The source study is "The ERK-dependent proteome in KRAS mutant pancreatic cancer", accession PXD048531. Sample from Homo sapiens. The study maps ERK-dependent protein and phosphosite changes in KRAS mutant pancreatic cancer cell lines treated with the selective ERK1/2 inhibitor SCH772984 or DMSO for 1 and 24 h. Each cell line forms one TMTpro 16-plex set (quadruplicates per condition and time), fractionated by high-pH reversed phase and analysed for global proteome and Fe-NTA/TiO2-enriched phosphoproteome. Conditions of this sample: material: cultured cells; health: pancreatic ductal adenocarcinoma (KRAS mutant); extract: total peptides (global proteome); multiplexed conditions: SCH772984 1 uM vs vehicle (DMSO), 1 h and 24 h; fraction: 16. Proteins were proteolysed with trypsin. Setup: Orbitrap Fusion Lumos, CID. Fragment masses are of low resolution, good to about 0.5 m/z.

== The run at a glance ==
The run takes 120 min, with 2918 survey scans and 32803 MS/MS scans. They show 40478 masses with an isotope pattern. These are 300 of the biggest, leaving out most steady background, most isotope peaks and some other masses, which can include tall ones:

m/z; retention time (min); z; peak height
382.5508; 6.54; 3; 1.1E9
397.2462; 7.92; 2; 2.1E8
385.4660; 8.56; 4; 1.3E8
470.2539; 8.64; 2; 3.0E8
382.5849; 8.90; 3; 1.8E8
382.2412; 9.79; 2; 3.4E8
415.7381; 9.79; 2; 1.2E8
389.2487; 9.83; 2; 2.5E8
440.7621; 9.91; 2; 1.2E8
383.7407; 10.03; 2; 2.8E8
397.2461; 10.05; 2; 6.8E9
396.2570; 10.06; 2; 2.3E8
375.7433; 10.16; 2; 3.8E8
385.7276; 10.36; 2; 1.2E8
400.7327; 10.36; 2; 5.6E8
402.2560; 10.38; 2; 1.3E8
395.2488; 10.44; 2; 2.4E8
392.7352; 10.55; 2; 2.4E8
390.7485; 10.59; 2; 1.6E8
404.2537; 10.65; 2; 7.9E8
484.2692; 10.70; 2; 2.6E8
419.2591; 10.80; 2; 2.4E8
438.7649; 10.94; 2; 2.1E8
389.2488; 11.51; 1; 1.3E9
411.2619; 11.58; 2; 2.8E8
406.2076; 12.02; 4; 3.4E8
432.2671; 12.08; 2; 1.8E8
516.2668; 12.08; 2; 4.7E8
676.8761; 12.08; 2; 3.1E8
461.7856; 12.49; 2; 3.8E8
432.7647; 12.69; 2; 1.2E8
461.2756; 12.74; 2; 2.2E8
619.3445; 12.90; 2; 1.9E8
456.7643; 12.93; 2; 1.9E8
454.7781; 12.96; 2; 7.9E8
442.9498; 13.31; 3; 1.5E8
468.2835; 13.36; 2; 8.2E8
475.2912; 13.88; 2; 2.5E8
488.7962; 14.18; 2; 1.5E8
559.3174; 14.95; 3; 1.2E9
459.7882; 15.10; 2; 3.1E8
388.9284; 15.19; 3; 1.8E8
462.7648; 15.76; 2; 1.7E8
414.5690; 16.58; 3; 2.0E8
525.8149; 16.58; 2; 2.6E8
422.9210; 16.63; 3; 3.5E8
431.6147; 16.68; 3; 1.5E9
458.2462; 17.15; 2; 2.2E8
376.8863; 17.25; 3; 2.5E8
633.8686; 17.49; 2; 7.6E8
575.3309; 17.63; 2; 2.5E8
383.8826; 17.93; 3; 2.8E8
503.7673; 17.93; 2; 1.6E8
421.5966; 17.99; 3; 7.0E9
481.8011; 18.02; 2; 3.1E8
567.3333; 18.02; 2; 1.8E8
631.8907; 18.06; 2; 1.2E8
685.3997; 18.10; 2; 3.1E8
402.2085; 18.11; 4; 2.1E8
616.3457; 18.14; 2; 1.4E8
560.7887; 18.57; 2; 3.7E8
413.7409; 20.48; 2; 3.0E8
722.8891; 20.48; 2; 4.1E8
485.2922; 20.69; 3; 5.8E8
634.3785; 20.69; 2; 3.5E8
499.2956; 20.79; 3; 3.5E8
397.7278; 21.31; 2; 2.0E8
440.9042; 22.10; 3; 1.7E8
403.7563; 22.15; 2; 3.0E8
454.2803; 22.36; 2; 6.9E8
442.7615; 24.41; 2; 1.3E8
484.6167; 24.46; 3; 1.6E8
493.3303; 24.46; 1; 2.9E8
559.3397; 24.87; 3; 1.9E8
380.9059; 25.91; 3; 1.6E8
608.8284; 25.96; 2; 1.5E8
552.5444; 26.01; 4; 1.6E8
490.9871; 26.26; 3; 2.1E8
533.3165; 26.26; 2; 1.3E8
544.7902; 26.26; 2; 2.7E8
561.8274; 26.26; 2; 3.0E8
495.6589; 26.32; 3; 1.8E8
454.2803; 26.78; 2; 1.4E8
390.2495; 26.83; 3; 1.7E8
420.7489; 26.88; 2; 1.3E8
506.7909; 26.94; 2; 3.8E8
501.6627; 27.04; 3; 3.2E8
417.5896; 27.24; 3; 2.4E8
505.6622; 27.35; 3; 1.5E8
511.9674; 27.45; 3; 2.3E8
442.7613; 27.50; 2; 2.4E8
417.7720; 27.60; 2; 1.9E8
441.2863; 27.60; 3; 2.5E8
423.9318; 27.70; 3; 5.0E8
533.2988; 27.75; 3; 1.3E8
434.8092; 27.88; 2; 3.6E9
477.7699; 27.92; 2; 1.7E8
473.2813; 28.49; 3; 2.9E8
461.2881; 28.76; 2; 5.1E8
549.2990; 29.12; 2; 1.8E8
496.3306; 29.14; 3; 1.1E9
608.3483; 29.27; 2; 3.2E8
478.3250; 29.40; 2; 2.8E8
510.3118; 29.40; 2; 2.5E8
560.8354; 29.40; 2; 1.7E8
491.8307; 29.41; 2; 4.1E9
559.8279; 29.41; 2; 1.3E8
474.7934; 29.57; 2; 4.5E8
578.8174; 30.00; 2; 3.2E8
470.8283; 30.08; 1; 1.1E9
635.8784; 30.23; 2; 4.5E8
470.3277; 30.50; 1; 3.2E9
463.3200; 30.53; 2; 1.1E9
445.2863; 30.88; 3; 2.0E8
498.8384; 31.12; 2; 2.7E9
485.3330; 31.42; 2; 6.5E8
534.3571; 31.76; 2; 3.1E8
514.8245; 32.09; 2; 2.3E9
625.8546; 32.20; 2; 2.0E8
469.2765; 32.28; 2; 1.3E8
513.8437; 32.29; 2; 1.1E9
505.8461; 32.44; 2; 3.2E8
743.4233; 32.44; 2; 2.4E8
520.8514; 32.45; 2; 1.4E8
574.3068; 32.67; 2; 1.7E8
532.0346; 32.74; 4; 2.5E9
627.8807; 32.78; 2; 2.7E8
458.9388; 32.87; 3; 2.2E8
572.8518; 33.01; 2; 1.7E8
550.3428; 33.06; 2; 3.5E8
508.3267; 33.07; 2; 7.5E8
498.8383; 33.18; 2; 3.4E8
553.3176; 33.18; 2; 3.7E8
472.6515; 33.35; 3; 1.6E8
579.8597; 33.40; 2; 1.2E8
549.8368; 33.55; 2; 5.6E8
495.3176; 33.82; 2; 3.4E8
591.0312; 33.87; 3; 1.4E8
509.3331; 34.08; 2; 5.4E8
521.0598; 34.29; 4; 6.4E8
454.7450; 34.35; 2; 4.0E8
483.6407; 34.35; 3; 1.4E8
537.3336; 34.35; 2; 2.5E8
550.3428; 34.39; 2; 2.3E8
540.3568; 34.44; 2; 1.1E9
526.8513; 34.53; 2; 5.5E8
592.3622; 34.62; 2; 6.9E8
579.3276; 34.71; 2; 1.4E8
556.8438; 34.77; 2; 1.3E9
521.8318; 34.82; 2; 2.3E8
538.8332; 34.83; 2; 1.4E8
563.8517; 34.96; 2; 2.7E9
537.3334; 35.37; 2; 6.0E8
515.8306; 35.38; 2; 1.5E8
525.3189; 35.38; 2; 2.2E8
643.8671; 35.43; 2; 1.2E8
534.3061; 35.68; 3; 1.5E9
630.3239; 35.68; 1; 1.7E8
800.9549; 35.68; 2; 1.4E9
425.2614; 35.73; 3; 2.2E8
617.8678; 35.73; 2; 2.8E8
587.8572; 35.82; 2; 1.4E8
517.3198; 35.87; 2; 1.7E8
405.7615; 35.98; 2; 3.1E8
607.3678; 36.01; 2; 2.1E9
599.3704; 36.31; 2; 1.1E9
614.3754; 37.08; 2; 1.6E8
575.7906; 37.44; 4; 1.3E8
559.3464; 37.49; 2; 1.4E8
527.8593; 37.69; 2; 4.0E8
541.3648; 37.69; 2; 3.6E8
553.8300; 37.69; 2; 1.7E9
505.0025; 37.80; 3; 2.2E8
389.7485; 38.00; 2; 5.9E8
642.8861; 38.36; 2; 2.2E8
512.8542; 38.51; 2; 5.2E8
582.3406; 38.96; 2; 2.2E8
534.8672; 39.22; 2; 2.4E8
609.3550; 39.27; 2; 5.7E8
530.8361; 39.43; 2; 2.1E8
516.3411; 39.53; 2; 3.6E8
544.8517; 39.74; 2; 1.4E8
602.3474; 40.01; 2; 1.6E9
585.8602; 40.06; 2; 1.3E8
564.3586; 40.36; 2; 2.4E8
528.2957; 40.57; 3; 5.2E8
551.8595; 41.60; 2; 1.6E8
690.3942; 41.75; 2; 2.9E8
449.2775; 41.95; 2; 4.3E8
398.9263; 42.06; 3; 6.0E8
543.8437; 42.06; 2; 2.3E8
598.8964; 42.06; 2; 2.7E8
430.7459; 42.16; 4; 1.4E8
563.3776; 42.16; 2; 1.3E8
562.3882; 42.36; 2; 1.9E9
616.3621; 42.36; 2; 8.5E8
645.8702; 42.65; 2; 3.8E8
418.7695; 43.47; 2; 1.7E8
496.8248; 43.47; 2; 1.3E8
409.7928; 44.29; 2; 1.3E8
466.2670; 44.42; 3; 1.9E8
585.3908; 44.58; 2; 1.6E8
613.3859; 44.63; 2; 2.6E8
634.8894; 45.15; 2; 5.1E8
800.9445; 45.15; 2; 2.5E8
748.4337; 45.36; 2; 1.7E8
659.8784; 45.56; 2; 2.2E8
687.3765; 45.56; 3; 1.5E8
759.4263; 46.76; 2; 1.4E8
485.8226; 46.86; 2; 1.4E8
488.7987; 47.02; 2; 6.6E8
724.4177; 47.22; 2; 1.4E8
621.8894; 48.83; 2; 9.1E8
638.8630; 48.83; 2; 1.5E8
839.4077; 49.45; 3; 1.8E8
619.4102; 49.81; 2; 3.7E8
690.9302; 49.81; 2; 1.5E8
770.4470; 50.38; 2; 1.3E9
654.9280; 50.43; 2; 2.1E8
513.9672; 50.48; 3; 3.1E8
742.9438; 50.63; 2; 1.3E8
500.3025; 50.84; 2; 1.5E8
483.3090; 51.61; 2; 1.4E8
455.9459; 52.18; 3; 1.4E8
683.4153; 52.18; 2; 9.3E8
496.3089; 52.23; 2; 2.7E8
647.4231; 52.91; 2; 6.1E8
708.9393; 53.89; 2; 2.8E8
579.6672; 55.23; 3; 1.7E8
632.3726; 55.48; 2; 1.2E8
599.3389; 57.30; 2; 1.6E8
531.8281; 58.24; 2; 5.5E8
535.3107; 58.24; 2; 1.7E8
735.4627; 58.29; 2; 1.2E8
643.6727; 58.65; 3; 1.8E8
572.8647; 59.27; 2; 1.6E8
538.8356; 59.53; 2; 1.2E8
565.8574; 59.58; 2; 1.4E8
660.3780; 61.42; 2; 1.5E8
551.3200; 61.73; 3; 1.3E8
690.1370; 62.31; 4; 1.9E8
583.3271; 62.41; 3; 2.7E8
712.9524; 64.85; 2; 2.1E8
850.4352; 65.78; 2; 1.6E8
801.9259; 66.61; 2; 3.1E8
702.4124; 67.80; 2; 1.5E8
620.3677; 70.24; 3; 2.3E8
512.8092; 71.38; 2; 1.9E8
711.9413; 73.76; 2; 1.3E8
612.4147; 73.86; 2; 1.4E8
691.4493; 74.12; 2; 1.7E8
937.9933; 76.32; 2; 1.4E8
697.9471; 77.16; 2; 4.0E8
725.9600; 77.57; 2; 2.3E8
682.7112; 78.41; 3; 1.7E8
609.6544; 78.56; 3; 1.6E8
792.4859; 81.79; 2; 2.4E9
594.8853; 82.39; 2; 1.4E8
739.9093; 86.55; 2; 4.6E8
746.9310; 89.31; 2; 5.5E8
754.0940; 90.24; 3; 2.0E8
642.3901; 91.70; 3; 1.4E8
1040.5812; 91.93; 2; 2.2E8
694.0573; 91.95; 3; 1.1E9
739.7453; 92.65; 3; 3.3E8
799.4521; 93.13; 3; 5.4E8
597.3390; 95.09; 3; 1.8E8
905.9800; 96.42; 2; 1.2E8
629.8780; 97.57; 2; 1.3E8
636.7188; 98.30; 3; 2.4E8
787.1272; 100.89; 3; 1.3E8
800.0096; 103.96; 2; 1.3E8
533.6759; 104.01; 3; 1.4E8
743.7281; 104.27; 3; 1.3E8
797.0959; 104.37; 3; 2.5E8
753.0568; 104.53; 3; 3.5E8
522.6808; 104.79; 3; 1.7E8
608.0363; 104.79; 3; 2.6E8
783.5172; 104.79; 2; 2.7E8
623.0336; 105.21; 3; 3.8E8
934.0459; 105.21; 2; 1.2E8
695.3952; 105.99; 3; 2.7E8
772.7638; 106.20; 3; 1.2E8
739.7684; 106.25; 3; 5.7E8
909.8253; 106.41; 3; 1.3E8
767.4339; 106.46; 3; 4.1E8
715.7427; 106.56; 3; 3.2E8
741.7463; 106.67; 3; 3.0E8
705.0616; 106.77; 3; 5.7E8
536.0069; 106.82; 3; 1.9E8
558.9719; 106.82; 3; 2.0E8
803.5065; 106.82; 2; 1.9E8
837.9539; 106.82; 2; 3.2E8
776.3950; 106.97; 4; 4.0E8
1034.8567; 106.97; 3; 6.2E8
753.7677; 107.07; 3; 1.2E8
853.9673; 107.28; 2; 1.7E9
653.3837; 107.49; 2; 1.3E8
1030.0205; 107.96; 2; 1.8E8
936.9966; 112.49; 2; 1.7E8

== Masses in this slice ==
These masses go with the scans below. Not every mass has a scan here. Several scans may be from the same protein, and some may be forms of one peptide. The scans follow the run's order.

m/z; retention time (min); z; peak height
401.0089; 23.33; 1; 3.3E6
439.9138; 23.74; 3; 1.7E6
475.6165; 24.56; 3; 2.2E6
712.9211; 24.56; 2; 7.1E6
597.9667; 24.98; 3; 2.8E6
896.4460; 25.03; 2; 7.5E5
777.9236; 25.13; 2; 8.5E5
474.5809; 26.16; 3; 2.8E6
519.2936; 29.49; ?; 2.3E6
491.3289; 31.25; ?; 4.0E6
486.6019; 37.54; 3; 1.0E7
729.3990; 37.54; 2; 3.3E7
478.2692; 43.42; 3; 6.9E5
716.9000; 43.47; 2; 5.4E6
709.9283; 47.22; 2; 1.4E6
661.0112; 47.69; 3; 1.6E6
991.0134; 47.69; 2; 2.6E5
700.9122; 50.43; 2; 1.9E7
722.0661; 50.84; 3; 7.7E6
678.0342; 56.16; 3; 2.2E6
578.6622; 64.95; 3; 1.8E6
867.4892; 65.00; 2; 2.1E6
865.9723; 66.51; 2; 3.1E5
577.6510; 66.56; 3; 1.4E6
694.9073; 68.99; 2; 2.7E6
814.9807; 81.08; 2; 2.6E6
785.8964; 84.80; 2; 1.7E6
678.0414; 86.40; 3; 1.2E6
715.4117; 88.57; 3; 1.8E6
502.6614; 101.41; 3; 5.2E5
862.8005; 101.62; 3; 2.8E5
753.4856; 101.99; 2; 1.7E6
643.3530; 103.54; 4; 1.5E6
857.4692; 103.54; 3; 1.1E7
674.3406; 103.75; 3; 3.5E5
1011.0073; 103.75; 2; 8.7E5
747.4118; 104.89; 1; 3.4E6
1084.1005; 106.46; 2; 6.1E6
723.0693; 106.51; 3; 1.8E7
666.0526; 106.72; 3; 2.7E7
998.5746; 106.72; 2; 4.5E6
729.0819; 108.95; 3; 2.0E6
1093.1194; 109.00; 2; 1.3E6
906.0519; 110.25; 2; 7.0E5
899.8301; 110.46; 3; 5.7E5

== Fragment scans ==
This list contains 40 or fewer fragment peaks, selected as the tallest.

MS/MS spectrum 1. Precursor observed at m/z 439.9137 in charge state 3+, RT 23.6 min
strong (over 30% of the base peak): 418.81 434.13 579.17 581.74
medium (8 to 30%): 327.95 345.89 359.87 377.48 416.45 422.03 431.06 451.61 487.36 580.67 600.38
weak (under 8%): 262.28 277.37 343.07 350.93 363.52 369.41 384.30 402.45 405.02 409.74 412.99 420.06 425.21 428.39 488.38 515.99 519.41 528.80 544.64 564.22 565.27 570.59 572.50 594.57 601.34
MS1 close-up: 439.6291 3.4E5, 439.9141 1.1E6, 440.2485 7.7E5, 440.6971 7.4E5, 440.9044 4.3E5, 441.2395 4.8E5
Peak labels: 487.36 = y4, 600.38 = y5, 359.87 = b3++, 416.45 = y3 or b4++, 488.38 = y4 M+1, 601.34 = y5 M+1
Proposed sequence: [+304.2071]-M[+15.9949]EHLAQLR (near certain, 99%)
From: Ribosomal RNA-processing protein 7 homolog A (RRP7A, Q9Y3A4) (or a close relative)

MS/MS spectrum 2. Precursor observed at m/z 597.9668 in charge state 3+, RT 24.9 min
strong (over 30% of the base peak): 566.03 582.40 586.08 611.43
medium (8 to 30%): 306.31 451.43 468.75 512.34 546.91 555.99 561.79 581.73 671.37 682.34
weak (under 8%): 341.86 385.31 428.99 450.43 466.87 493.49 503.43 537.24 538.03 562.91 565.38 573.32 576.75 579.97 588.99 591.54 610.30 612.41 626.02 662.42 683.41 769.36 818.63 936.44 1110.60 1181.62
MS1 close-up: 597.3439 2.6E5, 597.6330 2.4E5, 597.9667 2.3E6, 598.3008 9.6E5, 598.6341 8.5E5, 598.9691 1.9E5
Peak labels: 451.43 = y1, 611.43 = y2, 306.31 = y2++, 682.34 = y3, 341.86 = y3++, 769.36 = y4, 385.31 = y4++, 428.99 = y5++, 537.24 = y7++, 493.49 = b2, 936.44 = b6, 468.75 = b6++, 512.34 = b7++, 1110.60 = b8, 555.99 = b8++, 1181.62 = b9, 591.54 = b9++, 671.37 = b10++, 503.43 = b7-H2O++, 546.91 = b8-H2O++, 582.40 = b9-H2O++, 662.42 = b10-H2O++, 612.41 = y2 M+1, 683.41 = y3 M+1
Proposed sequence: [+304.2071]-STPEGC[+57.0215]SSAC[+57.0215]K[+304.2071] (near certain, 99%)
From: Insulin-like growth factor 2 mRNA-binding protein 1 (IGF2BP1, Q9NZI8)

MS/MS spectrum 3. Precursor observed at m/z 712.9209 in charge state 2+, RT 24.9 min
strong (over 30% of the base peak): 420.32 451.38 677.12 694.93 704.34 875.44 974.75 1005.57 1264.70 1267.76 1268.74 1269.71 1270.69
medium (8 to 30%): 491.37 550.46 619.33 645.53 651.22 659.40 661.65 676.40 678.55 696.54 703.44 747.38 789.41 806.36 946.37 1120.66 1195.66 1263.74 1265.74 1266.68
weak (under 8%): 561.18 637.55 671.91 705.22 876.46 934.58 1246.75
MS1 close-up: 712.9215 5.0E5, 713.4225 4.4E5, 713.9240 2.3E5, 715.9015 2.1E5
Peak labels: 451.38 = y1, 550.46 = y2, 678.55 = y3, 806.36 = y4, 934.58 = y5, 1005.57 = y6, 420.32 = b1, 491.37 = b2, 619.33 = b3, 747.38 = b4, 875.44 = b5, 974.75 = b6, 704.34 = precursor-H2O++, 876.46 = b5 M+1
Proposed sequence: [+304.2071]-DAQQQVK[+304.2071] (near certain, 99%)
From: Kinesin-like protein KIFC1 (KIFC1, Q9BW19)

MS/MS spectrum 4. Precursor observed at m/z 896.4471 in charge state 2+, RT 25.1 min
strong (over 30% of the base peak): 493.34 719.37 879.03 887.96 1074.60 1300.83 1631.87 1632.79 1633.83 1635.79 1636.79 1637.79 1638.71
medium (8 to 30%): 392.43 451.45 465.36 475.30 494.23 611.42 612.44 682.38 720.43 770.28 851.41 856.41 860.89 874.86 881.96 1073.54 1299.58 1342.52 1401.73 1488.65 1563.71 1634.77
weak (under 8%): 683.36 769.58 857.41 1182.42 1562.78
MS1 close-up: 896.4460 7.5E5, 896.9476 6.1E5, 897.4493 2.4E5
Same neutral mass as scan 2, in a different charge state and at about the same time. Shared peaks include that scan's b2, y1, y2, y3 and y4.
Peak labels: 451.45 = y1, 611.42 = y2, 682.38 = y3, 769.58 = y4, 856.41 = y5, 1073.54 = y7, 1299.58 = y9, 392.43 = b1, 493.34 = b2, 719.37 = b4, 475.30 = b2-H2O, 465.36 = a2, 494.23 = b2 M+1, 683.36 = y3 M+1, 720.43 = b4 M+1, 857.41 = y5 M+1
Proposed sequence: [+304.2071]-STPEGC[+57.0215]SSAC[+57.0215]K[+304.2071] (near certain, 99%)
From: Insulin-like growth factor 2 mRNA-binding protein 1 (IGF2BP1, Q9NZI8)

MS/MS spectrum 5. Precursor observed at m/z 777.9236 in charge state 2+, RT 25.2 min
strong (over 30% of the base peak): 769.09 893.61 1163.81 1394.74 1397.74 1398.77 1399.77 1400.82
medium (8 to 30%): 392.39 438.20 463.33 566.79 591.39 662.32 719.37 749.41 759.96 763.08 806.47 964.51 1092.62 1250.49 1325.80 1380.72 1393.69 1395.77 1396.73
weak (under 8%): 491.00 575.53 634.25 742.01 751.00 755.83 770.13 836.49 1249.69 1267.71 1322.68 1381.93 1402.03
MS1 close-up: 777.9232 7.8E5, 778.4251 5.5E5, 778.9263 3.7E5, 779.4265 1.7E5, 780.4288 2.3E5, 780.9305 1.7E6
Peak labels: 575.53 = y5, 719.37 = y7, 806.47 = y8, 893.61 = y9, 964.51 = y10, 1092.62 = y11, 1163.81 = y12, 392.39 = b1, 463.33 = b2, 591.39 = b3, 749.41 = b5, 836.49 = b6, 1267.71 = b11, 1380.72 = b12, 1249.69 = b11-H2O, 1250.49 = b11-NH3, 634.25 = a4, 662.32 = b4 or y6, 769.09 = precursor-H2O++
Proposed sequence: [+304.2071]-SAQASSGSTSVLR (near certain, 99%)
From: RRP12-like protein (RRP12, Q5JTH9)

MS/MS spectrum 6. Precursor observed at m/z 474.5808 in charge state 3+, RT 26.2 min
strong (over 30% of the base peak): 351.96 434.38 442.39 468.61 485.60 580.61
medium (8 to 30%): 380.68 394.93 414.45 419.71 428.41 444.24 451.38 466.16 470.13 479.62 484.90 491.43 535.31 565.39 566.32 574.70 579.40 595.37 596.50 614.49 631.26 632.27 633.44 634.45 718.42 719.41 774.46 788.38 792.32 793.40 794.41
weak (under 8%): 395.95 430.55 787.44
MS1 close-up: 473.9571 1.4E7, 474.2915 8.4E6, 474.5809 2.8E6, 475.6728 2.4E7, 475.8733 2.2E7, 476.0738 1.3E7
Peak labels: 535.31 = y4, 466.16 = y7++, 491.43 = b2, 788.38 = b4, 394.93 = b4++, 444.24 = b5++, 574.70 = b7++, 468.61 = precursor-H2O+++
Proposed sequence: [+304.2071]-GEC[+57.0215]HVNFVR (very likely, 90%)
From: Beta-mannosidase (MANBA, O00462)

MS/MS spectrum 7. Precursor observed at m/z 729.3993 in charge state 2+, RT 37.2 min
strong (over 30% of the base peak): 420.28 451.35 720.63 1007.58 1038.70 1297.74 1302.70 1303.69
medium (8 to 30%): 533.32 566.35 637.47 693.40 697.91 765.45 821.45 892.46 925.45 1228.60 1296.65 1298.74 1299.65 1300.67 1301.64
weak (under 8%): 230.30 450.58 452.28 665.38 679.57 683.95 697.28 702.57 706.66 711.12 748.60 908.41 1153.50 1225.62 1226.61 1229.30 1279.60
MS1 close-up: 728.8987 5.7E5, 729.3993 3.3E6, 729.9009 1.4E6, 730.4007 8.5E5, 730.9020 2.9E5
Peak labels: 451.35 = y1, 566.35 = y2, 637.47 = y3, 765.45 = y4, 925.45 = y5, 1038.70 = y6, 420.28 = b1, 533.32 = b2, 693.40 = b3, 821.45 = b4, 892.46 = b5, 1007.58 = b6, 748.60 = y4-NH3, 908.41 = y5-NH3, 665.38 = a3, 720.63 = precursor-H2O++, 452.28 = y1 M+1
Proposed sequence: [+304.2071]-DLC[+57.0215]QADK[+304.2071] (near certain, 99%)
From: UDP-glucose 4-epimerase (GALE, Q14376)

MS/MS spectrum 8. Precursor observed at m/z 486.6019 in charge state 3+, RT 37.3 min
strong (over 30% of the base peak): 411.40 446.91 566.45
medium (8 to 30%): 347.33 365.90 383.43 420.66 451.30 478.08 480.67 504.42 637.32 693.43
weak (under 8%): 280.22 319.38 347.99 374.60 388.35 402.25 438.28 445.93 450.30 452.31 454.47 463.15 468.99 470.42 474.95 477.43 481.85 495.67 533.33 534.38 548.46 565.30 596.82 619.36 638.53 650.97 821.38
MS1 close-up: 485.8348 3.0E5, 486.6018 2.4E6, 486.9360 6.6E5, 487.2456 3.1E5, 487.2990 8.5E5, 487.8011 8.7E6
Same neutral mass as scan 7, in a different charge state and at about the same time. Recurring here: that scan's b2, b3, b4, y1, y2 and y3.
Peak labels: 451.30 = y1, 566.45 = y2, 637.32 = y3, 319.38 = y3++, 383.43 = y4++, 533.33 = b2, 693.43 = b3, 347.33 = b3++, 821.38 = b4, 411.40 = b4++, 446.91 = b5++, 504.42 = b6++, 548.46 = y2-H2O, 619.36 = y3-H2O, 402.25 = b4-H2O++, 480.67 = precursor-H2O+++, 452.31 = y1 M+1, 534.38 = b2 M+1
Proposed sequence: [+304.2071]-DLC[+57.0215]QADK[+304.2071] (near certain, 99%)
From: UDP-glucose 4-epimerase (GALE, Q14376)

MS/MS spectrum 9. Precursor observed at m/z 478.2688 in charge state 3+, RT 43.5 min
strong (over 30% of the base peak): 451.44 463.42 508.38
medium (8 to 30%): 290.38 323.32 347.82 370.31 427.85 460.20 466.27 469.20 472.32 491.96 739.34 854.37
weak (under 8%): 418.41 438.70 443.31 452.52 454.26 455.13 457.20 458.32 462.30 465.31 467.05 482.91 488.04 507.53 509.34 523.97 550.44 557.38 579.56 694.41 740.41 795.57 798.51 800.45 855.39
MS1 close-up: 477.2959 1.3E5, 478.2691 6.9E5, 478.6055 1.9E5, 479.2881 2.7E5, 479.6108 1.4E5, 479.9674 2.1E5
Peak labels: 451.44 = y1, 508.38 = y2, 579.56 = y3, 290.38 = y3++, 694.41 = y4, 347.82 = y4++, 739.34 = b4, 370.31 = b4++, 854.37 = b5, 427.85 = b5++, 463.42 = b6++, 491.96 = b7++, 472.32 = precursor-H2O+++, 452.52 = y1 M+1, 509.34 = y2 M+1, 740.41 = b4 M+1, 855.39 = b5 M+1
Proposed sequence: [+304.2071]-YDGVDAGK[+304.2071] (near certain, 98%)
From: Hydroxymethylglutaryl-CoA synthase, cytoplasmic (HMGCS1, Q01581)

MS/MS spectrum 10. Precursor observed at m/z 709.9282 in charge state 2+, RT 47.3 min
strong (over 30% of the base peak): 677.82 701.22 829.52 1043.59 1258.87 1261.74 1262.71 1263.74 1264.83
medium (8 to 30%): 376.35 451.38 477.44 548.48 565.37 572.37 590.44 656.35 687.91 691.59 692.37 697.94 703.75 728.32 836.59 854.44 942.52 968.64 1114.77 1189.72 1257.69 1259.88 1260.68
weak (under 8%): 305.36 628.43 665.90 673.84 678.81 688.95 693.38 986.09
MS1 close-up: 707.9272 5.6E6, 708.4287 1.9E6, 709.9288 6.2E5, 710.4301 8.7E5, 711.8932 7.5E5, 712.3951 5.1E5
Peak labels: 451.38 = y1, 565.37 = y2, 728.32 = y3, 829.52 = y4, 942.52 = y5, 1043.59 = y6, 376.35 = b1, 477.44 = b2, 590.44 = b3, 691.59 = b4, 854.44 = b5, 968.64 = b6, 548.48 = y2-NH3, 572.37 = b3-H2O, 836.59 = b5-H2O, 701.22 = precursor-H2O++
Proposed sequence: [+304.2071]-ATLTYNK[+304.2071] (near certain, 99%)
From: UAP56-interacting factor (FYTTD1, Q96QD9)

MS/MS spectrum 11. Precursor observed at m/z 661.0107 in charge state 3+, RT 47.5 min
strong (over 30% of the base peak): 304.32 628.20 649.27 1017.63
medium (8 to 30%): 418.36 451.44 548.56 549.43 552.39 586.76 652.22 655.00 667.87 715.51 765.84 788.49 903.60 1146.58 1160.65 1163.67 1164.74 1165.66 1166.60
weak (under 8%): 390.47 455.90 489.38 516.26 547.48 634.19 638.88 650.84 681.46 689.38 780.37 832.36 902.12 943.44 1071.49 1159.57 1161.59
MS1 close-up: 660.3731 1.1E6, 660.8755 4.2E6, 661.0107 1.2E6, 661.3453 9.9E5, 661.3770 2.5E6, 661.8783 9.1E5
Peak labels: 451.44 = y1, 681.46 = y3, 455.90 = y5++, 780.37 = b4, 943.44 = b5, 1071.49 = b6, 586.76 = b7++, 765.84 = b10++, 552.39 = y2 or b2, 715.51 = y9++ or b9++
Proposed sequence: [+304.2071]-SC[+57.0215]LDYQTQETK[+304.2071] (very likely, 90%)
From: A-kinase anchor protein 10, mitochondrial (AKAP10, O43572)

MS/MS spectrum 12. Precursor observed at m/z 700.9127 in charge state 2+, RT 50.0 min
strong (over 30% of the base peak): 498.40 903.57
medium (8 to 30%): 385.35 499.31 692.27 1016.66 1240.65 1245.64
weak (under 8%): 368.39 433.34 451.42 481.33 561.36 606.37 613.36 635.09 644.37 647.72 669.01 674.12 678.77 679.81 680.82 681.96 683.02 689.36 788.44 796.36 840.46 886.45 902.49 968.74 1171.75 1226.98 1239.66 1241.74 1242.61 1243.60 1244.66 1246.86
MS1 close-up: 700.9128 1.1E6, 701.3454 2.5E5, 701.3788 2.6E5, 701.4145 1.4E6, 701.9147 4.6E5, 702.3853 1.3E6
Peak labels: 385.35 = y3, 498.40 = y4, 613.36 = y5, 840.46 = y7, 968.74 = y8, 433.34 = b1, 561.36 = b2, 689.36 = b3, 788.44 = b4, 903.57 = b5, 1016.66 = b6, 368.39 = y3-NH3, 481.33 = y4-NH3, 692.27 = precursor-H2O++, 499.31 = y4 M+1
Proposed sequence: [+304.2071]-QQQVDIPLR (near certain, 99%)
From: Insulin-like growth factor 2 mRNA-binding protein 1 (IGF2BP1, Q9NZI8)

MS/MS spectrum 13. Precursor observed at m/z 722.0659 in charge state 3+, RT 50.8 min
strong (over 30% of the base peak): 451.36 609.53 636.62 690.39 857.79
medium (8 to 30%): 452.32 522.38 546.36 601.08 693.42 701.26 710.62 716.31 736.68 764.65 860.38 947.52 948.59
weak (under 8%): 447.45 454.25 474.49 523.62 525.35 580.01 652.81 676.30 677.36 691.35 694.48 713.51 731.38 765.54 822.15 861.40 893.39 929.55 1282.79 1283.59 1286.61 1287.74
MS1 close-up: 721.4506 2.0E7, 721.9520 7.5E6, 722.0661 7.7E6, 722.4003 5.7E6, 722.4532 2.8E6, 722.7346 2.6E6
Peak labels: 451.36 = y1, 522.38 = y2, 693.42 = y4, 893.39 = y6, 609.53 = y10++, 652.81 = y11++, 546.36 = b3, 731.38 = b5, 860.38 = b6, 947.52 = b7, 580.01 = b10++, 636.62 = b11++, 701.26 = b12++, 736.68 = b13++, 822.15 = b15++, 857.79 = b16++, 676.30 = y4-NH3, 713.51 = b5-H2O, 929.55 = b7-H2O, 764.65 = y5 or b14++, 716.31 = precursor-H2O+++, 452.32 = y1 M+1, 694.48 = y4 M+1, 861.40 = b6 M+1, 948.59 = b7 M+1
Proposed sequence: [+304.2071]-AAVGQESPGGLEAGNAK[+304.2071] (near certain, 99%)
From: Sister chromatid cohesion protein PDS5 homolog A (PDS5A, Q29RF7)

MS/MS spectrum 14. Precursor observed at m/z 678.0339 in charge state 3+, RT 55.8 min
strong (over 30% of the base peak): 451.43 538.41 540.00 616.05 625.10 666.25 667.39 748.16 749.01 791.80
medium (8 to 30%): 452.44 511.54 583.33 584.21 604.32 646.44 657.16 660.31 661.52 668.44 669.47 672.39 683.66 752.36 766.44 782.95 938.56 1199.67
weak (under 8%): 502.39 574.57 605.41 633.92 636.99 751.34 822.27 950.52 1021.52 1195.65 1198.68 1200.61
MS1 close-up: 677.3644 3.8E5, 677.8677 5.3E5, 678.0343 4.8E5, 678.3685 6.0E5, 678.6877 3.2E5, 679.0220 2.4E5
Peak labels: 451.43 = y1, 538.41 = y2, 766.44 = y4, 751.34 = b4, 822.27 = b5, 950.52 = b6, 1021.52 = b7, 511.54 = b7++, 540.00 = b8++, 583.33 = b9++, 633.92 = b10++, 683.66 = b11++, 748.16 = b12++, 791.80 = b13++, 502.39 = b7-H2O++, 574.57 = b9-H2O++, 625.10 = b10-H2O++, 672.39 = precursor-H2O+++, 452.44 = y1 M+1
Proposed sequence: [+304.2071]-AM[+15.9949]DLAQAGSTVESK[+304.2071] (near certain, 99%)
From: RRP12-like protein (RRP12, Q5JTH9)

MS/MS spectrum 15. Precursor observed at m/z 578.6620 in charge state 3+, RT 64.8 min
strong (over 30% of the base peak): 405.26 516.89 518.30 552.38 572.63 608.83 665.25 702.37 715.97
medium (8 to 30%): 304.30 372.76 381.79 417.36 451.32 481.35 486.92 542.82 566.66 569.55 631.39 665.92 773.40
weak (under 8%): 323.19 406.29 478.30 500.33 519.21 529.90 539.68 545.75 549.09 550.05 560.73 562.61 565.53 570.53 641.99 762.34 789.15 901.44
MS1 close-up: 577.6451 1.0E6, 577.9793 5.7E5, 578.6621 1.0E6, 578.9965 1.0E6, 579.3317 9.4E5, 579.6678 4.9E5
Peak labels: 304.30 = y2, 405.26 = y3, 518.30 = y4, 631.39 = y5, 702.37 = y6, 773.40 = y7, 901.44 = y8, 451.32 = y8++, 486.92 = y9++, 762.34 = b4, 381.79 = b4++, 417.36 = b5++, 481.35 = b6++, 516.89 = b7++, 552.38 = b8++, 608.83 = b9++, 665.25 = b10++, 715.97 = b11++, 500.33 = y4-H2O, 572.63 = precursor-H2O+++, 406.29 = y3 M+1, 519.21 = y4 M+1
Proposed sequence: [+304.2071]-QETVAQAALLTER (near certain, 99%)
From: Kinesin-like protein KIFC1 (KIFC1, Q9BW19)

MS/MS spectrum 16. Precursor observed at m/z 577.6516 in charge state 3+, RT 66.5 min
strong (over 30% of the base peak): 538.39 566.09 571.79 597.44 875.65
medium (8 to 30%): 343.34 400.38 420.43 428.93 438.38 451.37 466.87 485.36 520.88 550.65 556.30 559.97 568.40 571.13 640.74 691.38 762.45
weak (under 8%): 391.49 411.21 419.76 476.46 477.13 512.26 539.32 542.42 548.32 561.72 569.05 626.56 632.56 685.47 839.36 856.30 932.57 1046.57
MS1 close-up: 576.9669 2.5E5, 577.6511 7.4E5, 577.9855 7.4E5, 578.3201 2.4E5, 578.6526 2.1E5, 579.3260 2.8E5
Peak labels: 451.37 = y1, 538.39 = y2, 685.47 = y3, 343.34 = y3++, 400.38 = y4++, 428.93 = y5++, 485.36 = y6++, 520.88 = y7++, 556.30 = y8++, 691.38 = b3, 762.45 = b4, 875.65 = b5, 438.38 = b5++, 932.57 = b6, 466.87 = b6++, 1046.57 = b7, 597.44 = b8++, 419.76 = y5-H2O++, 476.46 = y6-H2O++, 571.79 = precursor-H2O+++, 539.32 = y2 M+1
Proposed sequence: [+304.2071]-EWAALGNM[+15.9949]SK[+304.2071] (near certain, 99%)
From: Golgi resident protein GCP60 (ACBD3, Q9H3P7)

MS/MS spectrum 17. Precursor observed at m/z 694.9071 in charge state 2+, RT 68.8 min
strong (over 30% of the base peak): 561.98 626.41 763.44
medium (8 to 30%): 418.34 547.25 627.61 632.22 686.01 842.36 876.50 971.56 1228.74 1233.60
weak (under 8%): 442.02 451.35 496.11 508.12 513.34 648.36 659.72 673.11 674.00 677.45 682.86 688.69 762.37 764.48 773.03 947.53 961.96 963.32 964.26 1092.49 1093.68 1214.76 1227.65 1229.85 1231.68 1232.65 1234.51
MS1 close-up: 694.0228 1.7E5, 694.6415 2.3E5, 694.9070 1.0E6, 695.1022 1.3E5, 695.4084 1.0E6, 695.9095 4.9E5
Peak labels: 513.34 = y4, 626.41 = y5, 842.36 = y7, 971.56 = y8, 418.34 = b1, 547.25 = b2, 648.36 = b3, 763.44 = b4, 876.50 = b5, 1214.76 = b8, 686.01 = precursor-H2O++, 764.48 = b4 M+1
Proposed sequence: [+304.2071]-IETDLPQIR (near certain, 99%)
From: Sister chromatid cohesion protein PDS5 homolog A (PDS5A, Q29RF7)

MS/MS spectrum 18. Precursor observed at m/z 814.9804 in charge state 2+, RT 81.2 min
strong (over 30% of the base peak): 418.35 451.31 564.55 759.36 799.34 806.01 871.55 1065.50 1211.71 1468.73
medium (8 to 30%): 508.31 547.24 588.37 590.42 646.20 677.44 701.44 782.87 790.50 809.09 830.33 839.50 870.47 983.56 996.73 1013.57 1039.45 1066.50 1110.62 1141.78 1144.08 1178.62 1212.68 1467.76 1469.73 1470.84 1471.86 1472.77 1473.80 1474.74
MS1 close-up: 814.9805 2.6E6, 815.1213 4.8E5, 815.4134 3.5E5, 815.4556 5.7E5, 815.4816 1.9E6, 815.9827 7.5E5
Peak labels: 451.31 = y1, 564.55 = y2, 839.50 = y4, 1110.62 = y7, 1211.71 = y8, 418.35 = b1, 590.42 = b3, 677.44 = b4, 790.50 = b5, 1065.50 = b7, 1178.62 = b8, 806.01 = precursor-H2O++, 1066.50 = b7 M+1, 1212.68 = y8 M+1
Proposed sequence: [+304.2071]-ITASLC[+57.0215]DLK[+304.2071] (near certain, 99%)
From: Hydroxymethylglutaryl-CoA synthase, cytoplasmic (HMGCS1, Q01581)

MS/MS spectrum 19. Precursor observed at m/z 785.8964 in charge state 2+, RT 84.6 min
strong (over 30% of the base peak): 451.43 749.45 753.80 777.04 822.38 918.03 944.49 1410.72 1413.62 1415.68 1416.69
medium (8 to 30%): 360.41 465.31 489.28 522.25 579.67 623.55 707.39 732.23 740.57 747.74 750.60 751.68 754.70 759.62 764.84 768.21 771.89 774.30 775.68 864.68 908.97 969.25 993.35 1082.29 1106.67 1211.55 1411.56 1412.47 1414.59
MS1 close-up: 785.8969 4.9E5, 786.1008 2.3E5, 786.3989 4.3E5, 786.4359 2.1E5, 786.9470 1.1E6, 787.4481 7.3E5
Peak labels: 360.41 = y3, 489.28 = y4, 749.45 = y6, 993.35 = y8, 1106.67 = y9, 465.31 = b1, 707.39 = b3, 822.38 = b4, 1211.55 = b7, 777.04 = precursor-H2O++, 750.60 = y6 M+1
Proposed sequence: [+304.2071]-C[+57.0215]LEDFIENAR (near certain, 99%)
From: Eukaryotic translation initiation factor 3 subunit E (EIF3E, P60228)

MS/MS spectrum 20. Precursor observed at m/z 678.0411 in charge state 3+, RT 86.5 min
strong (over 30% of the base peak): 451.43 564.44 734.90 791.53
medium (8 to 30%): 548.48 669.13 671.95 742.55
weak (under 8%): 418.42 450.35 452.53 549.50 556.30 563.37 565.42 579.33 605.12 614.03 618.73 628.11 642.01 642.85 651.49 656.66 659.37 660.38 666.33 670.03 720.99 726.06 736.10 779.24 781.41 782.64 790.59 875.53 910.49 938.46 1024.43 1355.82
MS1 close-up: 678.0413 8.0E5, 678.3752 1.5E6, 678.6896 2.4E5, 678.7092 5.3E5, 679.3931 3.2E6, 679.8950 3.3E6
Peak labels: 451.43 = y1, 564.44 = y2, 418.42 = b1, 781.41 = b4, 910.49 = b5, 556.30 = b7++, 614.03 = b8++, 1355.82 = b9, 791.53 = b11++, 548.48 = b2-NH3, 782.64 = b11-H2O++, 671.95 = precursor-H2O+++, 452.53 = y1 M+1, 549.50 = b2-NH3 M+1
Proposed sequence: [+304.2071]-IFSEENSDEIIK[+304.2071] (near certain, 99%)
From: Anaphase-promoting complex subunit 4 (ANAPC4, Q9UJX5)

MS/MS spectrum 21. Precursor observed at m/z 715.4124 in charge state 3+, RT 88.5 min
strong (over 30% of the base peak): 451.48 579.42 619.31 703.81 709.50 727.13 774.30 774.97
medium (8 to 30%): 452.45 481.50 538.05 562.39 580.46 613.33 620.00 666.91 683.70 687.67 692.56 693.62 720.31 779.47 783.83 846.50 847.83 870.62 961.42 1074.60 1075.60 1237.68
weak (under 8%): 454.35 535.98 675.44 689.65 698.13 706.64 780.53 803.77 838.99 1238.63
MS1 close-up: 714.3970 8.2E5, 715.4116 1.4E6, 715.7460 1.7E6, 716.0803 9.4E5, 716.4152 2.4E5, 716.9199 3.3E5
Peak labels: 451.48 = y1, 579.42 = y2, 692.56 = y3, 779.47 = y4, 454.35 = y5++, 535.98 = y6++, 846.50 = b5, 961.42 = b6, 481.50 = b6++, 1074.60 = b7, 538.05 = b7++, 1237.68 = b8, 619.31 = b8++, 683.70 = b9++, 727.13 = b10++, 783.83 = b11++, 847.83 = b12++, 562.39 = y2-NH3, 675.44 = y3-NH3, 774.30 = b11-H2O++, 709.50 = precursor-H2O+++, 452.45 = y1 M+1, 580.46 = y2 M+1, 693.62 = y3 M+1, 780.53 = y4 M+1, 1075.60 = b7 M+1, 1238.63 = b8 M+1
Proposed sequence: [+304.2071]-LNTNVDLYQSLQK[+304.2071] (near certain, 99%)
From: Mitochondrial intermediate peptidase (MIPEP, Q99797)

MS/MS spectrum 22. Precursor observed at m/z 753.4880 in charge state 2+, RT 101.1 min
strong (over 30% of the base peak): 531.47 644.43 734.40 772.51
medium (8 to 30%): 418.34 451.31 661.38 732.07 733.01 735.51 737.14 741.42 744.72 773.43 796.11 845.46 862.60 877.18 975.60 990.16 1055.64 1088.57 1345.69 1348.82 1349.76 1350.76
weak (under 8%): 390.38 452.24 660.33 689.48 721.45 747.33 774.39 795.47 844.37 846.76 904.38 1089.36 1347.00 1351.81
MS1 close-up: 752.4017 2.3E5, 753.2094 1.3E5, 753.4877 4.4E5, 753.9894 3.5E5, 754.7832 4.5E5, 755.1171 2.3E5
Peak labels: 451.31 = y1, 734.40 = y3, 862.60 = y4, 975.60 = y5, 1088.57 = y6, 418.34 = b1, 531.47 = b2, 644.43 = b3, 772.51 = b4, 1055.64 = b6, 845.46 = y4-NH3, 390.38 = a1, 744.72 = precursor-H2O++, 452.24 = y1 M+1, 735.51 = y3 M+1, 773.43 = b4 M+1
Proposed sequence: [+304.2071]-LILQPWK[+304.2071] (near certain, 99%)
From: Tuftelin-interacting protein 11 (TFIP11, Q9UBB9)

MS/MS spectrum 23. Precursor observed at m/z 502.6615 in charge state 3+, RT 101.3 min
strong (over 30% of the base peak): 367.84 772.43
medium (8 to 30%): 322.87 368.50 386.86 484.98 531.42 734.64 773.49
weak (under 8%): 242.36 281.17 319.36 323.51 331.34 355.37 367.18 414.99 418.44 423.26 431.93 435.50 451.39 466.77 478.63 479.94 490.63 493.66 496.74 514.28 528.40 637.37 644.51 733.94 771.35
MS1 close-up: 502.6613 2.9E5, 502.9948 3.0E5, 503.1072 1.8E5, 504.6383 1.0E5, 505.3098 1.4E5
The same neutral mass as scan 22, at another charge and at about the same time. The peaks in common include that scan's b2, b3, b4, y1 and y3.
Peak labels: 451.39 = y1, 734.64 = y3, 367.84 = y3++, 431.93 = y4++, 531.42 = b2, 644.51 = b3, 322.87 = b3++, 772.43 = b4, 386.86 = b4++, 435.50 = b5++, 528.40 = b6++, 496.74 = precursor-H2O+++, 773.49 = b4 M+1
Proposed sequence: [+304.2071]-LILQPWK[+304.2071] (near certain, 99%)
From: Tuftelin-interacting protein 11 (TFIP11, Q9UBB9)

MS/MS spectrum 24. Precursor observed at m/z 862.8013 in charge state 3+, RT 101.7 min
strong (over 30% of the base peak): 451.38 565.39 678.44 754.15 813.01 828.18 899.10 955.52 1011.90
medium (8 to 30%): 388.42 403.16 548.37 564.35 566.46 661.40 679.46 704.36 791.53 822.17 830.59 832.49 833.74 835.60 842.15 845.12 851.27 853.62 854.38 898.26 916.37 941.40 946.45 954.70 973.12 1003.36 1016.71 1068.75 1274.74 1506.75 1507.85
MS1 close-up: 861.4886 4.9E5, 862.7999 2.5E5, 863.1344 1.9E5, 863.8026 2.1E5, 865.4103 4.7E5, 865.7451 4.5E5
Peak labels: 451.38 = y1, 565.39 = y2, 678.44 = y3, 791.53 = y4, 704.36 = b4, 832.49 = b5, 1506.75 = b11, 754.15 = b11++, 833.74 = b12++, 898.26 = b13++, 1011.90 = b15++, 548.37 = y2-NH3, 661.40 = y8++ or y3-NH3, 946.45 = b14-H2O++ or b14-NH3++, 1068.75 = b16++ or y16-H2O++, 566.46 = y2 M+1, 679.46 = y3 M+1, 1507.85 = b11 M+1
Proposed sequence: [+304.2071]-QLSAQGQM[+15.9949]TQLC[+57.0215]ELINK[+304.2071] (near certain, 99%)
From: COP9 signalosome complex subunit 3 (COPS3, Q9UNS2)

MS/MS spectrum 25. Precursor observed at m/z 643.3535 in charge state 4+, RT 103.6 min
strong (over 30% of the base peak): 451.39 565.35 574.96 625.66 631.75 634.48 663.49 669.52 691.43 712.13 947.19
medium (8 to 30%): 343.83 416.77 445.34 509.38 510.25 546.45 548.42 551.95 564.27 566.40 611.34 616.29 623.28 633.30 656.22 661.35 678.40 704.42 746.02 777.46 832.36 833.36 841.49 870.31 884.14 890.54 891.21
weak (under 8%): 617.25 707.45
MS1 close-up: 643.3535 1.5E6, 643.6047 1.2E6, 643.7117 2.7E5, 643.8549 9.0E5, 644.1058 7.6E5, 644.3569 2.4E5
Against scan 24, this peptide measures about 16.00 Da lighter. Shared peaks include scan 24's b4, y1, y2 and y3. Moved by the same mass, divided by the ion's charge: that scan's b11++ to 746.02, b13++ to 890.54.
Peak labels: 451.39 = y1, 565.35 = y2, 678.40 = y3, 712.13 = y9++, 777.46 = y10++, 841.49 = y11++, 546.45 = b2, 633.30 = b3, 704.42 = b4, 574.96 = b8++, 625.66 = b9++, 746.02 = b11++, 890.54 = b13++, 947.19 = b14++, 616.29 = b9-H2O++ or b3-NH3, 661.35 = y8++ or y3-NH3, 832.36 = b5 or y11-H2O++, 566.40 = y2 M+1
Proposed sequence: [+304.2071]-QLSAQGQMTQLC[+57.0215]ELINK[+304.2071] (near certain, 99%)
From: COP9 signalosome complex subunit 3 (COPS3, Q9UNS2)

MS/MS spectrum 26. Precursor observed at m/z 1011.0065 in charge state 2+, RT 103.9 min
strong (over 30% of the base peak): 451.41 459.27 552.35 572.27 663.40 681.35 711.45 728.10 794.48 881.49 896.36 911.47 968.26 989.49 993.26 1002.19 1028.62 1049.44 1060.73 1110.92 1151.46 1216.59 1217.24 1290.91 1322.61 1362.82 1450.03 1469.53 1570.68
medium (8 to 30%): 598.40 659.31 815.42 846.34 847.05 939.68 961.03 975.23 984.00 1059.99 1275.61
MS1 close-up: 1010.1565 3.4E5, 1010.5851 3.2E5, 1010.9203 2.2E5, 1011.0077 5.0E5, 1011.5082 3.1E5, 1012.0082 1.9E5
Peak labels: 451.41 = y1, 552.35 = y2, 681.35 = y3, 794.48 = y4, 881.49 = y5, 1028.62 = y6, 1275.61 = y8, 1362.82 = y9, 846.34 = y12++, 459.27 = b4, 572.27 = b5, 659.31 = b6, 993.26 = b9, 1469.53 = b13, 1570.68 = b14, 815.42 = b8-H2O, 975.23 = b9-H2O, 1322.61 = b12-H2O, 1002.19 = precursor-H2O++
Proposed sequence: [+42.0106]-SSLEISSSC[+57.0215]FSLETK[+304.2071] (near certain, 99%)
From: Molybdopterin synthase catalytic subunit (MOCS2, O96007)

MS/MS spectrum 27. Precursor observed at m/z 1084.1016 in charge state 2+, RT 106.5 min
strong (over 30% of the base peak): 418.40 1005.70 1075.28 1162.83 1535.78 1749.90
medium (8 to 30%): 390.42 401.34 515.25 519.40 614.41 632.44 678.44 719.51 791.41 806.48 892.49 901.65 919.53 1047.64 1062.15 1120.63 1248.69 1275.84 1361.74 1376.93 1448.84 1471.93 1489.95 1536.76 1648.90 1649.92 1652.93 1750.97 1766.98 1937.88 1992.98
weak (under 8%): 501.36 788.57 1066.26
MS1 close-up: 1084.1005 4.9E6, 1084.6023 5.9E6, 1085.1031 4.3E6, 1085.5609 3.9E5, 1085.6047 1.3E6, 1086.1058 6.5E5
Peak labels: 401.34 = y3, 515.25 = y4, 678.44 = y5, 791.41 = y6, 892.49 = y7, 1005.70 = y8, 1120.63 = y9, 1248.69 = y10, 1361.74 = y11, 1448.84 = y12, 1535.78 = y13, 1648.90 = y14, 1749.90 = y15, 418.40 = b1, 519.40 = b2, 632.44 = b3, 719.51 = b4, 806.48 = b5, 919.53 = b6, 1047.64 = b7, 1162.83 = b8, 1275.84 = b9, 1376.93 = b10, 1489.95 = b11, 1652.93 = b12, 1766.98 = b13, 1992.98 = b15, 501.36 = b2-H2O, 614.41 = b3-H2O, 788.57 = b5-H2O, 901.65 = b6-H2O, 1471.93 = b11-H2O, 390.42 = a1, 1075.28 = precursor-H2O++, 1536.76 = y13 M+1, 1649.92 = y14 M+1, 1750.97 = y15 M+1
Proposed sequence: [+304.2071]-ITISSLQDLTLYNPER (near certain, 99%)
From: Insulin-like growth factor 2 mRNA-binding protein 1 (IGF2BP1, Q9NZI8)

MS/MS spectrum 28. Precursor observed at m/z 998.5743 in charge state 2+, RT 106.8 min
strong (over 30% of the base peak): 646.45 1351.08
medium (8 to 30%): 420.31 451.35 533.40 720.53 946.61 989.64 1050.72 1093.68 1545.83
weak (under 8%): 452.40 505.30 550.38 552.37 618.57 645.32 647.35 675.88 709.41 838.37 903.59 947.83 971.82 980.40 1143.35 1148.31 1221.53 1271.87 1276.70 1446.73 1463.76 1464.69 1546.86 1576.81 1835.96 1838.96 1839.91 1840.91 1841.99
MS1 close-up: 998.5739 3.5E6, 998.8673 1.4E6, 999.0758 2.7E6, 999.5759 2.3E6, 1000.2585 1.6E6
Peak labels: 451.35 = y1, 550.38 = y2, 720.53 = y4, 946.61 = y6, 1093.68 = y7, 675.88 = y9++, 1463.76 = y10, 1576.81 = y11, 420.31 = b1, 533.40 = b2, 646.45 = b3, 903.59 = b5, 1050.72 = b6, 1276.70 = b8, 1446.73 = b10, 1545.83 = b11, 505.30 = a2, 989.64 = precursor-H2O++, 452.40 = y1 M+1, 647.35 = b3 M+1, 1464.69 = y10 M+1, 1546.86 = b11 M+1
Proposed sequence: [+304.2071]-DLLPC[+57.0215]FPEGLVK[+304.2071] (near certain, 99%)
From: RRP12-like protein (RRP12, Q5JTH9)

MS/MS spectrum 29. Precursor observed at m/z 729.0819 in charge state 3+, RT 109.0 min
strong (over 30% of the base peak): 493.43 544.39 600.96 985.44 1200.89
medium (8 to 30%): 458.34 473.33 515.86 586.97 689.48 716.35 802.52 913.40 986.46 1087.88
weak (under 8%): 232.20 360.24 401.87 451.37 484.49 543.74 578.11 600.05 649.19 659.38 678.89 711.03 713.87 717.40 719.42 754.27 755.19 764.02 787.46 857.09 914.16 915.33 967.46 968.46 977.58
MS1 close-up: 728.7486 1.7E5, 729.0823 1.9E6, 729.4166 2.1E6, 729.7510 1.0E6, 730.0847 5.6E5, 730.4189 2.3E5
Peak labels: 232.20 = y2, 360.24 = y3, 473.33 = y4, 659.38 = y5, 716.35 = y6, 787.46 = y7, 985.44 = y9, 493.43 = y9++, 689.48 = b4, 802.52 = b5, 458.34 = b6++, 515.86 = b7++, 544.39 = b8++, 1200.89 = b9, 600.96 = b9++, 764.02 = b13++, 857.09 = b14++, 913.40 = b15++, 977.58 = b16++, 484.49 = y9-H2O++, 717.40 = y6 M+1, 986.46 = y9 M+1
Proposed sequence: [+304.2071]-GDLVILDGIPTAGWLQGR (near certain, 99%)
From: Dynamin-binding protein (DNMBP, Q6XZF7)

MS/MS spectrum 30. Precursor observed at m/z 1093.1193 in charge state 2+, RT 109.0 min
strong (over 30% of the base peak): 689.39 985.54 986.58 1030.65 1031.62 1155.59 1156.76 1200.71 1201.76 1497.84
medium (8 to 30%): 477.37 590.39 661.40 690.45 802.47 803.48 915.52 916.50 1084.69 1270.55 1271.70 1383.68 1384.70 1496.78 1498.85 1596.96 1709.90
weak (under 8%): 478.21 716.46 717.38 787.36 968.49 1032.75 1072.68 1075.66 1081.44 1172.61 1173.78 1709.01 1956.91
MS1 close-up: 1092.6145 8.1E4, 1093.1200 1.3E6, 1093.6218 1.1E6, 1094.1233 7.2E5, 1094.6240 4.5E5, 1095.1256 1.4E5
The same neutral mass as scan 29, in a different charge state and at about the same time. Recurring here: that scan's b4, b5, b9, y6, y7 and y9.
Peak labels: 716.46 = y6, 787.36 = y7, 985.54 = y9, 1155.59 = y11, 1270.55 = y12, 1383.68 = y13, 1496.78 = y14, 1709.01 = y16, 477.37 = b2, 590.39 = b3, 689.39 = b4, 802.47 = b5, 915.52 = b6, 1030.65 = b7, 1200.71 = b9, 968.49 = y9-NH3, 1081.44 = y10-NH3, 661.40 = a4, 1172.61 = a9, 478.21 = b2 M+1, 690.45 = b4 M+1, 803.48 = b5 M+1
Proposed sequence: [+304.2071]-GDLVILDGIPTAGWLQGR (near certain, 99%)
From: Dynamin-binding protein (DNMBP, Q6XZF7)

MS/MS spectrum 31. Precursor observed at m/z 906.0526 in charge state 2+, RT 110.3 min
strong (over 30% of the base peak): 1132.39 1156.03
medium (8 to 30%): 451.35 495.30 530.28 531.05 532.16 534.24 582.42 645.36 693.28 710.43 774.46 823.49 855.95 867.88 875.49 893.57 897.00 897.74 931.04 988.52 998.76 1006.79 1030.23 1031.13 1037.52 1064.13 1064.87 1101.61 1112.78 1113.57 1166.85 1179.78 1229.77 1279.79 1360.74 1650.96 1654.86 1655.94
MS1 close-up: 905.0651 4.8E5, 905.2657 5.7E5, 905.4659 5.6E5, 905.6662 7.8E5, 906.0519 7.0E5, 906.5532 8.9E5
Peak labels: 451.35 = y1, 582.42 = y2, 710.43 = y3, 823.49 = y4, 1037.52 = y6, 1279.79 = y8, 645.36 = b3, 774.46 = b4, 875.49 = b5, 988.52 = b6, 1101.61 = b7, 1229.77 = b8, 1360.74 = b9, 897.00 = precursor-H2O++
Proposed sequence: [+304.2071]-NILETLLQMK[+304.2071] (near certain, 99%)
From: Small ribosomal subunit protein mS35 (MRPS35, P82673)

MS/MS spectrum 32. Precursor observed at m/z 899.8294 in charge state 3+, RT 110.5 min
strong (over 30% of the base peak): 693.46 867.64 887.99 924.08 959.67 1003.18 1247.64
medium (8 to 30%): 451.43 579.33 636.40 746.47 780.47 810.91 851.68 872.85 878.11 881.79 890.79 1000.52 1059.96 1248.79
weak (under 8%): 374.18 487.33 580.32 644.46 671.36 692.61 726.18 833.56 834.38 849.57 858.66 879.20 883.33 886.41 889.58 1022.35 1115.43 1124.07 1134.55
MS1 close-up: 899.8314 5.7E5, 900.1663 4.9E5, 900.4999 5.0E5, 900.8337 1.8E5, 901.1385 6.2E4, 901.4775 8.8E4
Peak labels: 451.43 = y1, 579.33 = y2, 636.40 = y3, 693.46 = y4, 780.47 = y5, 851.68 = y6, 726.18 = y11++, 746.47 = b4, 1134.55 = b7, 1247.64 = b8, 810.91 = b11++, 867.64 = b12++, 924.08 = b13++, 959.67 = b14++, 1003.18 = b15++, 1059.96 = b17++, 487.33 = b2-H2O, 858.66 = b12-H2O++, 1248.79 = b8 M+1
Proposed sequence: [+304.2071]-EALQSDWLPFELLASGGQK[+304.2071] (near certain, 99%)
From: UBX domain-containing protein 6 (UBXN6, Q9BZV1)

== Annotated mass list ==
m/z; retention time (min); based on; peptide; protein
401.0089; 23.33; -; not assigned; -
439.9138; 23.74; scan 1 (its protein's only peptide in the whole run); [+304.2071]-M[+15.9949]EHLAQLR; RRP7A (or a close relative) (rests on one peptide)
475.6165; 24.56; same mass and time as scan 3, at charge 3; [+304.2071]-DAQQQVK[+304.2071]; KIFC1
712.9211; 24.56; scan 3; [+304.2071]-DAQQQVK[+304.2071]; KIFC1
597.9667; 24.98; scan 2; [+304.2071]-STPEGC[+57.0215]SSAC[+57.0215]K[+304.2071]; IGF2BP1
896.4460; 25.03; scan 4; [+304.2071]-STPEGC[+57.0215]SSAC[+57.0215]K[+304.2071]; IGF2BP1
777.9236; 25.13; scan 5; [+304.2071]-SAQASSGSTSVLR; RRP12
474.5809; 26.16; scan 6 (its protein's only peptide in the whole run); [+304.2071]-GEC[+57.0215]HVNFVR; MANBA (rests on one peptide)
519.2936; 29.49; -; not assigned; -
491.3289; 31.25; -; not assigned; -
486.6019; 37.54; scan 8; [+304.2071]-DLC[+57.0215]QADK[+304.2071]; GALE
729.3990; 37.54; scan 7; [+304.2071]-DLC[+57.0215]QADK[+304.2071]; GALE
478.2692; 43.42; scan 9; [+304.2071]-YDGVDAGK[+304.2071]; HMGCS1
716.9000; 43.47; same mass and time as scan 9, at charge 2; [+304.2071]-YDGVDAGK[+304.2071]; HMGCS1
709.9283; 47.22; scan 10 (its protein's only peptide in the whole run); [+304.2071]-ATLTYNK[+304.2071]; FYTTD1 (rests on one peptide)
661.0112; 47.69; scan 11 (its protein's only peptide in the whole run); [+304.2071]-SC[+57.0215]LDYQTQETK[+304.2071]; AKAP10 (rests on one peptide)
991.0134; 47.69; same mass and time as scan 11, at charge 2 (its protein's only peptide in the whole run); [+304.2071]-SC[+57.0215]LDYQTQETK[+304.2071]; AKAP10 (rests on one peptide)
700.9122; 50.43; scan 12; [+304.2071]-QQQVDIPLR; IGF2BP1
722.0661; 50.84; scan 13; [+304.2071]-AAVGQESPGGLEAGNAK[+304.2071]; PDS5A
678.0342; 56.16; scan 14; [+304.2071]-AM[+15.9949]DLAQAGSTVESK[+304.2071]; RRP12
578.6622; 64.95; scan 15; [+304.2071]-QETVAQAALLTER; KIFC1
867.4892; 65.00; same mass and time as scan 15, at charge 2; [+304.2071]-QETVAQAALLTER; KIFC1
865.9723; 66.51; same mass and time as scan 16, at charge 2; [+304.2071]-EWAALGNM[+15.9949]SK[+304.2071]; ACBD3
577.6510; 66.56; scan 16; [+304.2071]-EWAALGNM[+15.9949]SK[+304.2071]; ACBD3
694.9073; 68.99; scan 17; [+304.2071]-IETDLPQIR; PDS5A
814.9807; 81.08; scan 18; [+304.2071]-ITASLC[+57.0215]DLK[+304.2071]; HMGCS1
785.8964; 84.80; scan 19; [+304.2071]-C[+57.0215]LEDFIENAR; EIF3E
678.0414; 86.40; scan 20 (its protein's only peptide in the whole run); [+304.2071]-IFSEENSDEIIK[+304.2071]; ANAPC4 (rests on one peptide)
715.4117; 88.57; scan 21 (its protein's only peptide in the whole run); [+304.2071]-LNTNVDLYQSLQK[+304.2071]; MIPEP (rests on one peptide)
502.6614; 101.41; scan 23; [+304.2071]-LILQPWK[+304.2071]; TFIP11
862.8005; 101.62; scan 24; [+304.2071]-QLSAQGQM[+15.9949]TQLC[+57.0215]ELINK[+304.2071]; COPS3
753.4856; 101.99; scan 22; [+304.2071]-LILQPWK[+304.2071]; TFIP11
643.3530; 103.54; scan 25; [+304.2071]-QLSAQGQMTQLC[+57.0215]ELINK[+304.2071]; COPS3
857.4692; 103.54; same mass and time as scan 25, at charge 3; [+304.2071]-QLSAQGQMTQLC[+57.0215]ELINK[+304.2071]; COPS3
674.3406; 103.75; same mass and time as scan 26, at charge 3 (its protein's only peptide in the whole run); [+42.0106]-SSLEISSSC[+57.0215]FSLETK[+304.2071]; MOCS2 (rests on one peptide)
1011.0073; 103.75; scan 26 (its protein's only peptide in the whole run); [+42.0106]-SSLEISSSC[+57.0215]FSLETK[+304.2071]; MOCS2 (rests on one peptide)
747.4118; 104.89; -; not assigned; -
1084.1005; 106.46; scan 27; [+304.2071]-ITISSLQDLTLYNPER; IGF2BP1
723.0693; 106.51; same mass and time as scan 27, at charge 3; [+304.2071]-ITISSLQDLTLYNPER; IGF2BP1
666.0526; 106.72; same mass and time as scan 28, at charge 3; [+304.2071]-DLLPC[+57.0215]FPEGLVK[+304.2071]; RRP12
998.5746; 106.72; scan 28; [+304.2071]-DLLPC[+57.0215]FPEGLVK[+304.2071]; RRP12
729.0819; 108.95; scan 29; [+304.2071]-GDLVILDGIPTAGWLQGR; DNMBP
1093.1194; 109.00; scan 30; [+304.2071]-GDLVILDGIPTAGWLQGR; DNMBP
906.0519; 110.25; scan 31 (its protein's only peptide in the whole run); [+304.2071]-NILETLLQMK[+304.2071]; MRPS35 (rests on one peptide)
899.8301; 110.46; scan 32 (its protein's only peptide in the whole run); [+304.2071]-EALQSDWLPFELLASGGQK[+304.2071]; UBXN6 (rests on one peptide)

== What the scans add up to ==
- Scans 2, 4, 12 and 27: 3 peptides of Insulin-like growth factor 2 mRNA-binding protein 1 (IGF2BP1, Q9NZI8). These scans cover residues 191-199, 248-258 and 310-325 of its 577 residues.
- Scans 3 and 15: 2 peptides of Kinesin-like protein KIFC1 (KIFC1, Q9BW19). These scans cover residues 173-179 and 274-286 of its 673 residues.
- Scans 5, 14 and 28: 3 peptides of RRP12-like protein (RRP12, Q5JTH9). These scans cover residues 199-211, 313-324 and 600-613 of its 1297 residues.
- Scans 9 and 18: 2 peptides of Hydroxymethylglutaryl-CoA synthase, cytoplasmic (HMGCS1, Q01581). These scans cover residues 39-46 and 401-409 of its 520 residues.
- Scans 13 and 17: 2 peptides of Sister chromatid cohesion protein PDS5 homolog A (PDS5A, Q29RF7). These scans cover residues 709-717 and 1299-1315 of its 1337 residues.